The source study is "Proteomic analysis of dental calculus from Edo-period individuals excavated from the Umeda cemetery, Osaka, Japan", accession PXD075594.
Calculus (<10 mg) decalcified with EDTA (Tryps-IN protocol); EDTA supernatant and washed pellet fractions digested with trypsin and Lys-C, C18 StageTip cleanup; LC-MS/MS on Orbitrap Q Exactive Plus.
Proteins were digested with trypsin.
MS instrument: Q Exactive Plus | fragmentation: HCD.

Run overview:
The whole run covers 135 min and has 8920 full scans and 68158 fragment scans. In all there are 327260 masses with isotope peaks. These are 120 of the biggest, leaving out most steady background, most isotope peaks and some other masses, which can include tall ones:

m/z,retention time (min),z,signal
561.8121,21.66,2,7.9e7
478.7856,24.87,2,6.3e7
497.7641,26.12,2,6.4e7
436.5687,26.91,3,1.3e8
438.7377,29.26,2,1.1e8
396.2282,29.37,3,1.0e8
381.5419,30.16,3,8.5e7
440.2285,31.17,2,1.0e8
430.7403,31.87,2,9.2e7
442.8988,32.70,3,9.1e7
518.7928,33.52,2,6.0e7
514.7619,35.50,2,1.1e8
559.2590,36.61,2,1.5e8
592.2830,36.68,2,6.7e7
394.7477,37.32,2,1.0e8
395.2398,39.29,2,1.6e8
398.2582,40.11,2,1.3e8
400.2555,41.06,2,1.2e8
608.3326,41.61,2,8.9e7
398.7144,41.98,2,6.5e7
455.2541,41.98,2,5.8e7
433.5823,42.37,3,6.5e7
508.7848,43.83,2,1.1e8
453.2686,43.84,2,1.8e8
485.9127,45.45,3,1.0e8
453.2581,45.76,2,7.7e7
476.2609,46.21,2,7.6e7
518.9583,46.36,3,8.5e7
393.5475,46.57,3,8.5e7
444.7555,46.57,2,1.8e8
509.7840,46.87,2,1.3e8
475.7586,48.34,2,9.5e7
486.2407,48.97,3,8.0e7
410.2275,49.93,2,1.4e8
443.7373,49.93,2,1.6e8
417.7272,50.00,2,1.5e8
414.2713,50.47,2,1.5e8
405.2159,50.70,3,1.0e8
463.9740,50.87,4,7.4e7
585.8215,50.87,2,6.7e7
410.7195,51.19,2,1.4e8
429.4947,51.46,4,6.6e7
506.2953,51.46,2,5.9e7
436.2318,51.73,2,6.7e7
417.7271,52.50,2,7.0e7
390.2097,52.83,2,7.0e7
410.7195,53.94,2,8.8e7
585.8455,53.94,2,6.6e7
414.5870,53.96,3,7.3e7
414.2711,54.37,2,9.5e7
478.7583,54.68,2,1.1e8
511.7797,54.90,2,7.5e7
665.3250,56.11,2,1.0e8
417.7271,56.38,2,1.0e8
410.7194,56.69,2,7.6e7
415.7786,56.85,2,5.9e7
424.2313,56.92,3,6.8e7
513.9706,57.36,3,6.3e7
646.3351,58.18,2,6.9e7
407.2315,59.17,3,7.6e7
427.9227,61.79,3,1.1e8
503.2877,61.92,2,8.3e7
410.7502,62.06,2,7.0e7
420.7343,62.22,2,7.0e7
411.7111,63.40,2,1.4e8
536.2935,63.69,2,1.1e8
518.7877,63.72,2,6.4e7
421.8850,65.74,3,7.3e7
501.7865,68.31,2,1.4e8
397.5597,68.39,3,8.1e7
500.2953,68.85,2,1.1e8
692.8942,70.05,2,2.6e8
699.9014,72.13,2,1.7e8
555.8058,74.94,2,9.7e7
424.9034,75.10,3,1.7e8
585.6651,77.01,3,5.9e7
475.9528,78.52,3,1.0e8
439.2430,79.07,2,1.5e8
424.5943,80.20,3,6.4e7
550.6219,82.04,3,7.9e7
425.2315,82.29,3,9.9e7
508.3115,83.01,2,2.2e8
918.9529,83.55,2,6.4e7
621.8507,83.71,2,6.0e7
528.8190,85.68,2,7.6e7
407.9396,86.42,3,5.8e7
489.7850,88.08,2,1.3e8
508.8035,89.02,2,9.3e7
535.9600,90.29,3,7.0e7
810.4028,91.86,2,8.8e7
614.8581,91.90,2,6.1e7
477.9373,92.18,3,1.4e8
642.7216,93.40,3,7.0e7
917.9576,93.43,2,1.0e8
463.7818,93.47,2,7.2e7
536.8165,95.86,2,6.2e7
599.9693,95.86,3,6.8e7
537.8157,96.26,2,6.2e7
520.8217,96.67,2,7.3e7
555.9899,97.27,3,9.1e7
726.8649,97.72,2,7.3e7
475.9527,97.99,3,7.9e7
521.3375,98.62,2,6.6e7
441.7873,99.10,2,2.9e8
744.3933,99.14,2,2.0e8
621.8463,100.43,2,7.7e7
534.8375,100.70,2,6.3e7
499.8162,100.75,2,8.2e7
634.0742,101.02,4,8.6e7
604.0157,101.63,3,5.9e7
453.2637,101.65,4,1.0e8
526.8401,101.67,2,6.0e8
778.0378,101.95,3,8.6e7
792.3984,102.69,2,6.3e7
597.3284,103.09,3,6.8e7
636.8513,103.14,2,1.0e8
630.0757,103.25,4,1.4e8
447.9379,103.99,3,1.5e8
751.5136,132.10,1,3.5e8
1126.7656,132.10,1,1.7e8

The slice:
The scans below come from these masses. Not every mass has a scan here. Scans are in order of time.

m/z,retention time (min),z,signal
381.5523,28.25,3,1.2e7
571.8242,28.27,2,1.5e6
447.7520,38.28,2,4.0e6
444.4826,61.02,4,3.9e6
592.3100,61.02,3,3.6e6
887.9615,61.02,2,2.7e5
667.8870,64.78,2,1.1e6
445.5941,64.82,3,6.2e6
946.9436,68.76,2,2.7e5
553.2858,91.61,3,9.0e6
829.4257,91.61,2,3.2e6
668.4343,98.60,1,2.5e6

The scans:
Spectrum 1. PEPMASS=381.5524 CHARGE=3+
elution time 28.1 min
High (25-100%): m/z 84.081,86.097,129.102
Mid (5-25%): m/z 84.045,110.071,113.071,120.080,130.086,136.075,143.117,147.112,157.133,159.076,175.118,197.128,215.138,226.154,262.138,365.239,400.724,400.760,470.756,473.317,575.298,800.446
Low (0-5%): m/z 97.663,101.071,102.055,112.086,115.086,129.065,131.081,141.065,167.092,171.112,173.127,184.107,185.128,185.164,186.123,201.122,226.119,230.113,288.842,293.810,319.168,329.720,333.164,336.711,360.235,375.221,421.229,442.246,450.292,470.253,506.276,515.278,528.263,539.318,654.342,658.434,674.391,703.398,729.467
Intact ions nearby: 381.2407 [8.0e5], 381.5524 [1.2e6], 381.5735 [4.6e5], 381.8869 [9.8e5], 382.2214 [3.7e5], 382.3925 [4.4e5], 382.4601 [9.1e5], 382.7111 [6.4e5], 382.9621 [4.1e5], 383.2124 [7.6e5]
Candidate: IAGTPKAEIDK - 0.99
Assigned peaks:
m/z 86.097: immonium L/I
m/z 129.102: y1-18
m/z 84.081: immonium K-17
m/z 147.112: y1
m/z 130.086: y1-17
m/z 157.133: a2
m/z 800.446: y7
m/z 262.138: y2
m/z 84.045: immonium E-18
m/z 470.756: y9-18^2+
m/z 575.298: y5
m/z 159.076: int. GT
m/z 226.154: int. PK
m/z 400.724: y7^2+
m/z 102.055: immonium E
m/z 506.276: y10-18^2+
m/z 185.128: b2
m/z 515.278: y10^2+
m/z 101.071: int. AG-28
m/z 129.065: int. AG
m/z 654.342: int. PKAEID
m/z 442.246: y8-18^2+
m/z 703.398: y6
m/z 131.081: int. GT-28
m/z 230.113: int. AGT
m/z 375.221: y3
m/z 539.318: int. PKAEI
m/z 141.065: int. GT-18

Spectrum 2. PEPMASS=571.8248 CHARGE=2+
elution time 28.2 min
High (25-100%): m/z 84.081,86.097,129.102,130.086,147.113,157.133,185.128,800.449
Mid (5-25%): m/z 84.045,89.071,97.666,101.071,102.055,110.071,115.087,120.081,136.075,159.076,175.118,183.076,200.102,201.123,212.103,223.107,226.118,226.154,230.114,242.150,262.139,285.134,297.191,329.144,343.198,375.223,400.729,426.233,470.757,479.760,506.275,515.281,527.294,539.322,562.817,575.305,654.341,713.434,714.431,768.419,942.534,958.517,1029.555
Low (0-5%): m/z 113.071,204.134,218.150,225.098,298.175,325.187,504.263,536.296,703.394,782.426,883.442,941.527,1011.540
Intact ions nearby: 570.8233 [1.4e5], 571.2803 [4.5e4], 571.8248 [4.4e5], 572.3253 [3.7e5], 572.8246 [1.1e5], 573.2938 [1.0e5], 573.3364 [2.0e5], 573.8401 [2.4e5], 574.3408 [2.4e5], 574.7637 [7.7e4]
The same neutral mass as scan 1, in a different charge state and at about the same time. Recurring here: scan 1's y1, y2, y3, y5, y6, y7, y7^2+ and y10^2+.
Candidate: IAGTPKAEIDK - 0.99
Assigned peaks:
m/z 86.097: immonium L/I
m/z 129.102: y1-18
m/z 800.449: y7
m/z 157.133: a2
m/z 147.113: y1
m/z 84.081: immonium K-17
m/z 185.128: b2
m/z 130.086: y1-17
m/z 515.281: y10^2+
m/z 958.517: y9
m/z 262.139: y2
m/z 1029.555: y10
m/z 506.275: y10-18^2+
m/z 470.757: y9-18^2+
m/z 226.154: int. PK
m/z 400.729: y7^2+
m/z 562.817: precursor-18^2+
m/z 575.305: y5
m/z 242.150: b3
m/z 159.076: int. GT
m/z 654.341: int. PKAEID
m/z 230.114: int. AGT
m/z 297.191: int. PKA
m/z 426.233: int. PKAE
m/z 102.055: immonium E
m/z 375.223: y3
m/z 212.103: int. AGT-18
m/z 479.760: y9^2+
m/z 84.045: immonium E-18
m/z 768.419: b8
m/z 343.198: b4
m/z 504.263: y4
m/z 703.394: y6
m/z 325.187: b4-18
m/z 1011.540: y10-18

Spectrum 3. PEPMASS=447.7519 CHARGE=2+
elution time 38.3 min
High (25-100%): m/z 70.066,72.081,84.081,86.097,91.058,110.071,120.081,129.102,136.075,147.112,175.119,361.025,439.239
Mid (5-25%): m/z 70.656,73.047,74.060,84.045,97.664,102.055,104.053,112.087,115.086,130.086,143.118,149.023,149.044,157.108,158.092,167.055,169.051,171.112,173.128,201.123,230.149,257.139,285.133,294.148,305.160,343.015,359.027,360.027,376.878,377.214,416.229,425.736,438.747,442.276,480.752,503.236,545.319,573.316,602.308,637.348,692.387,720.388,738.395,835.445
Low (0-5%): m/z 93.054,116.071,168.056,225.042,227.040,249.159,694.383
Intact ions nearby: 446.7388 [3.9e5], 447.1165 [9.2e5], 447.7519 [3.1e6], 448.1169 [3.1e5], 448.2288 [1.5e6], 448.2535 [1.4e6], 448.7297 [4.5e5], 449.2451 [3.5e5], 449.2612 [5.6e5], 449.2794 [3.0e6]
Candidate: RTAIMFR - 0.99
Assigned peaks:
m/z 86.097: immonium L/I
m/z 175.119: y1
m/z 439.239: precursor-17^2+
m/z 120.081: immonium F
m/z 738.395: y6
m/z 112.087: immonium R-17
m/z 573.316: b5
m/z 158.092: y1-17
m/z 692.387: a6
m/z 104.053: immonium M
m/z 74.060: immonium T
m/z 637.348: y5
m/z 157.108: y1-18
m/z 442.276: b4
m/z 438.747: precursor-18^2+
m/z 305.160: y2-17
m/z 720.388: b6
m/z 545.319: a5

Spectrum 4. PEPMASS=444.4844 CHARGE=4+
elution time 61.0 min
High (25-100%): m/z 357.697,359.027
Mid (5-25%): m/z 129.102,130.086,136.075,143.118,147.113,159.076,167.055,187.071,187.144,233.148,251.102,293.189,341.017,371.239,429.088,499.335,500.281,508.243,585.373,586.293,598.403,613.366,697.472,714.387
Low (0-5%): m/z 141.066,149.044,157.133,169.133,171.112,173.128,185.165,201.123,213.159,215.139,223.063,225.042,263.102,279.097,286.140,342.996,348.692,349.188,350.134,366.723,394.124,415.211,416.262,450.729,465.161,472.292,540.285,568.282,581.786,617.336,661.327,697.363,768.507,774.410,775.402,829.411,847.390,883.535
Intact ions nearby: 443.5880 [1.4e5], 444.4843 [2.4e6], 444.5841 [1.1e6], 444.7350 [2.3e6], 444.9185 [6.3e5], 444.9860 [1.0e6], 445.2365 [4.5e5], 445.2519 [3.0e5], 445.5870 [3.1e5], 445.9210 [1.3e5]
Candidate: TLRELFDADPQRGEK - 0.99
Assigned peaks:
m/z 357.697: y6^2+
m/z 714.387: y6
m/z 129.102: y1-18
m/z 613.366: b5
m/z 187.144: a2
m/z 147.113: y1
m/z 371.239: b3
m/z 500.281: b4
m/z 508.243: y9^2+
m/z 585.373: a5
m/z 130.086: y1-17
m/z 568.282: int. PQRGE
m/z 450.729: y8^2+
m/z 617.336: y5
m/z 348.692: y6-18^2+
m/z 215.139: b2
m/z 415.211: y7^2+
m/z 829.411: y7
m/z 697.363: y6-17
m/z 349.188: y6-17^2+

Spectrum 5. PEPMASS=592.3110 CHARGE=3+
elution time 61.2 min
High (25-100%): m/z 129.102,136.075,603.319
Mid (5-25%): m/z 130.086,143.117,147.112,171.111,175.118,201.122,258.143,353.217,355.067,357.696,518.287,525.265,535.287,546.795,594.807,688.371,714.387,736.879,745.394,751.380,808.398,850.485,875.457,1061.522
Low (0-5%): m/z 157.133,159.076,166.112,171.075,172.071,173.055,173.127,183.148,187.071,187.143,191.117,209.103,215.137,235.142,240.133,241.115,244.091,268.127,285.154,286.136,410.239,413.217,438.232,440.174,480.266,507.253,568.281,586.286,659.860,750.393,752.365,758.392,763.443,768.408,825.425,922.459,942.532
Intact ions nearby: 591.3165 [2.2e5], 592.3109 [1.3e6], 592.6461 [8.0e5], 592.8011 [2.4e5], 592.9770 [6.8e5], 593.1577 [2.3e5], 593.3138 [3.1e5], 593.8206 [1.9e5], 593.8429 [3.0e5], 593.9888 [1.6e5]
The same neutral mass as scan 4, in a different charge state and at about the same time. The peaks in common include scan 4's b2, y1, y6 and y6^2+.
Candidate: TLRELFDADPQRGEK - 0.90
Assigned peaks:
m/z 129.102: y1-18
m/z 147.112: y1
m/z 357.696: y6^2+
m/z 714.387: y6
m/z 130.086: y1-17
m/z 1061.522: b9
m/z 875.457: b7
m/z 258.143: y2-18
m/z 438.232: b7^2+
m/z 215.137: b2
m/z 187.143: a2

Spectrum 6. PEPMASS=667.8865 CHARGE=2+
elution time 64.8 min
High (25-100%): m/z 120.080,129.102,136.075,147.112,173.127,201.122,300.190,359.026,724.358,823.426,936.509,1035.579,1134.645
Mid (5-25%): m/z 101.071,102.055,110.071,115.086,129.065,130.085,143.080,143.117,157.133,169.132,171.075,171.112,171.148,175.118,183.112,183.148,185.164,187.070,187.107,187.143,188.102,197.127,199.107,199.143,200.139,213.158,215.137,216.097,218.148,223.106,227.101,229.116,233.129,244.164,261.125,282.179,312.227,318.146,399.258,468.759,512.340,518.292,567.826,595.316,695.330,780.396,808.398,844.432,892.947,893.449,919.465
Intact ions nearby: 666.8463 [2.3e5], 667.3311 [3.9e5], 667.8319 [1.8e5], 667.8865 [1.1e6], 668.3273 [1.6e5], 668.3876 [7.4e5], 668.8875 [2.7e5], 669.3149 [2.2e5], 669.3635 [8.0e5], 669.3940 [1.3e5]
Candidate: TVVVLVEERYK - 0.99
Assigned peaks:
m/z 201.122: b2
m/z 173.127: a2
m/z 936.509: y7
m/z 300.190: b3
m/z 823.426: y6
m/z 129.102: y1-18
m/z 1035.579: y8
m/z 136.075: immonium Y
m/z 147.112: y1
m/z 724.358: y5
m/z 1134.645: y9
m/z 595.316: y4
m/z 130.085: y1-17
m/z 199.143: int. VV
m/z 567.826: y9^2+
m/z 399.258: b4
m/z 171.148: int. VV-28
m/z 102.055: immonium E
m/z 185.164: int. VL-28
m/z 213.158: int. VL
m/z 468.759: y7^2+
m/z 518.292: y8^2+
m/z 229.116: int. VE
m/z 183.112: b2-18
m/z 312.227: int. VVL
m/z 282.179: b3-18
m/z 512.340: b5

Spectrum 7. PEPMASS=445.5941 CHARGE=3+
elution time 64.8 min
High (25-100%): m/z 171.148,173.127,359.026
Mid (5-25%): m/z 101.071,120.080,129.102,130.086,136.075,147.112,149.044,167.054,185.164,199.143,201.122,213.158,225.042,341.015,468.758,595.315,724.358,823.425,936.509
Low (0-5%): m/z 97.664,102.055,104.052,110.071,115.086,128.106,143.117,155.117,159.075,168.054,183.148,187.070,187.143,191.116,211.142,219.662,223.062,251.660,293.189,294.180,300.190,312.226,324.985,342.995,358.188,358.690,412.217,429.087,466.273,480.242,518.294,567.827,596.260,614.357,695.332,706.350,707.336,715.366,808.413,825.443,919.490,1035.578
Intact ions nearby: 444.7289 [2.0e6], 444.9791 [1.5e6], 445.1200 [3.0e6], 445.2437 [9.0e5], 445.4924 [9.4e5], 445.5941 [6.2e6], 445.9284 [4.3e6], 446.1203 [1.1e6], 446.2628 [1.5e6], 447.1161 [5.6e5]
Same neutral mass as scan 6, in a different charge state and at about the same time. Recurring here: that scan's y4, y5, y6, y7, y7^2+, y8, y8^2+ and y9^2+.
Candidate: TVVVLVEERYK - 0.99
Assigned peaks:
m/z 173.127: a2
m/z 936.509: y7
m/z 823.425: y6
m/z 724.358: y5
m/z 129.102: y1-18
m/z 201.122: b2
m/z 147.112: y1
m/z 595.315: y4
m/z 136.075: immonium Y
m/z 468.758: y7^2+
m/z 130.086: y1-17
m/z 312.226: int. VVL
m/z 518.294: y8^2+
m/z 412.217: y6^2+
m/z 1035.578: y8
m/z 466.273: y3
m/z 567.827: y9^2+
m/z 102.055: immonium E
m/z 706.350: y5-18
m/z 919.490: y7-17
m/z 300.190: b3
m/z 707.336: y5-17

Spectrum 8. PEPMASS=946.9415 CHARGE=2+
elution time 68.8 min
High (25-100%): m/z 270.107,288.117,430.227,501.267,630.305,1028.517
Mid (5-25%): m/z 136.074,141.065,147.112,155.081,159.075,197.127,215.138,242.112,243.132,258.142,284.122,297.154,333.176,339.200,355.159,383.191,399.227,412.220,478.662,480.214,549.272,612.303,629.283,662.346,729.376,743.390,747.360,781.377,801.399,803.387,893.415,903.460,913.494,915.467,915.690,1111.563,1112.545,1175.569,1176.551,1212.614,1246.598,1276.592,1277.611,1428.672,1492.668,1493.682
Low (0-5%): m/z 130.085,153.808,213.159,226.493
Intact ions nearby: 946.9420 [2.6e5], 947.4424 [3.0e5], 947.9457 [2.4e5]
Candidate: GTEIDTTM(ox)N(deam)GIIEAPGEK - 0.99
Assigned peaks:
m/z 430.227: y4
m/z 270.107: b3-18
m/z 501.267: y5
m/z 288.117: b3
m/z 630.305: y6
m/z 1028.517: y10
m/z 141.065: b2-18
m/z 913.494: y9
m/z 743.390: y7
m/z 1493.682: y14 13C
m/z 1492.668: y14
m/z 159.075: b2
m/z 1428.672: y14-64
m/z 284.122: int. PGE
m/z 147.112: y1
m/z 215.138: int. EI-28
m/z 1276.592: y12
m/z 1175.569: y11
m/z 612.303: y6-18
m/z 803.387: y15^2+
m/z 383.191: b4-18
m/z 243.132: int. EI
m/z 333.176: y3
m/z 1111.563: y11-64
m/z 355.159: int. EAPG
m/z 258.142: y2-18
m/z 412.220: y4-18
m/z 155.081: int. PG
m/z 130.085: y1-17

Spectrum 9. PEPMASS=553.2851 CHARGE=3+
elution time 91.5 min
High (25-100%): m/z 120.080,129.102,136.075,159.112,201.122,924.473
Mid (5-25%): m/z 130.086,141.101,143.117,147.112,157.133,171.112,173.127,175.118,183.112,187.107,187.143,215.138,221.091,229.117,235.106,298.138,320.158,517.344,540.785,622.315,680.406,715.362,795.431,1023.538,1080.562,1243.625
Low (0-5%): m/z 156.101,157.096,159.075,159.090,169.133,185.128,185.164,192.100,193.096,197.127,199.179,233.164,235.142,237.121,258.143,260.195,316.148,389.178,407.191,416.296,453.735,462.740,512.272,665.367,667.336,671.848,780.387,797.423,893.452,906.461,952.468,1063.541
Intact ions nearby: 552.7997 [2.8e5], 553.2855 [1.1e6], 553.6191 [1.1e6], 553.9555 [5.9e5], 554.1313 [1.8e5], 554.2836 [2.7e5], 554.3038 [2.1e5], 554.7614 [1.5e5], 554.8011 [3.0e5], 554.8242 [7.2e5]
Candidate: DLSVYGVEDYTRIK - 0.99
Assigned peaks:
m/z 201.122: a2
m/z 136.075: immonium Y
m/z 129.102: y1-18
m/z 924.473: y7
m/z 159.112: int. SV-28
m/z 1080.562: y9
m/z 229.117: b2
m/z 622.315: y10^2+
m/z 795.431: y6
m/z 147.112: y1
m/z 680.406: y5
m/z 187.107: int. SV
m/z 130.086: y1-17
m/z 298.138: b3-18
m/z 221.091: int. YG
m/z 1243.625: y10
m/z 540.785: y9^2+
m/z 1023.538: y8
m/z 320.158: int. VYG
m/z 517.344: y4
m/z 715.362: y12^2+
m/z 157.096: int. GV
m/z 906.461: y7-18
m/z 407.191: int. SVYG
m/z 512.272: y8^2+
m/z 260.195: y2
m/z 316.148: b3
m/z 416.296: y3
m/z 462.740: y7^2+
m/z 193.096: int. YG-28
m/z 453.735: y7-18^2+
m/z 671.848: y11^2+
m/z 1063.541: y9-17

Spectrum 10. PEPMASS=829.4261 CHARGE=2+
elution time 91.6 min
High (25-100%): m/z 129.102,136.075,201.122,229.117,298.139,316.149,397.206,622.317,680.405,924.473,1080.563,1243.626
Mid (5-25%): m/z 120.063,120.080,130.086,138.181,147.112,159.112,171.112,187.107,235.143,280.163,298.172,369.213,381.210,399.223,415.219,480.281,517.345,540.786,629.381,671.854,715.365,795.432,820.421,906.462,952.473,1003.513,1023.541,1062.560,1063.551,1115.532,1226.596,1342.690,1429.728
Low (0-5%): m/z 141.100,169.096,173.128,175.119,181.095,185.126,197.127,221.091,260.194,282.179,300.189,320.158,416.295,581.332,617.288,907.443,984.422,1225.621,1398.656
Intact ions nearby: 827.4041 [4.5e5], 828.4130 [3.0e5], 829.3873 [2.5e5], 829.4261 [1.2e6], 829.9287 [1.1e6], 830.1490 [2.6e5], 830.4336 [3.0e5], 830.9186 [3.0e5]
Same neutral mass as scan 9, in a different charge state and at about the same time. Shared peaks include that scan's y7, y8, y9, y9^2+, y10, y10^2+, y11^2+ and y12^2+.
Candidate: DLSVYGVEDYTRIK - 0.99
Assigned peaks:
m/z 1080.563: y9
m/z 1243.626: y10
m/z 298.139: b3-18
m/z 924.473: y7
m/z 201.122: a2
m/z 316.149: b3
m/z 397.206: b4-18
m/z 229.117: b2
m/z 136.075: immonium Y
m/z 680.405: y5
m/z 129.102: y1-18
m/z 622.317: y10^2+
m/z 795.432: y6
m/z 1023.541: y8
m/z 147.112: y1
m/z 1429.728: y12
m/z 715.365: y12^2+
m/z 1342.690: y11
m/z 130.086: y1-17
m/z 159.112: int. SV-28
m/z 187.107: int. SV
m/z 540.786: y9^2+
m/z 415.219: b4
m/z 517.345: y4
m/z 1062.560: y9-18
m/z 1226.596: y10-17
m/z 671.854: y11^2+
m/z 906.462: y7-18
m/z 820.421: precursor-18^2+
m/z 1225.621: y10-18
m/z 282.179: int. LSV-18
m/z 320.158: int. VYG
m/z 1398.656: b12
m/z 416.295: y3
m/z 169.096: int. SV-18
m/z 221.091: int. YG
m/z 300.189: int. LSV
m/z 907.443: y7-17
m/z 617.288: b6-18
m/z 260.194: y2

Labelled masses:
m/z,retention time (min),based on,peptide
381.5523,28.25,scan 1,IAGTPKAEIDK
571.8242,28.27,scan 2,IAGTPKAEIDK
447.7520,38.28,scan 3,RTAIMFR
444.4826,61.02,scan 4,TLRELFDADPQRGEK
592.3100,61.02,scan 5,TLRELFDADPQRGEK
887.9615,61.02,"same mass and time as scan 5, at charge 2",TLRELFDADPQRGEK
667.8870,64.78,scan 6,TVVVLVEERYK
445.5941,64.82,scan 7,TVVVLVEERYK
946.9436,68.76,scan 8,GTEIDTTM(ox)N(deam)GIIEAPGEK
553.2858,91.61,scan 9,DLSVYGVEDYTRIK
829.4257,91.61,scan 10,DLSVYGVEDYTRIK
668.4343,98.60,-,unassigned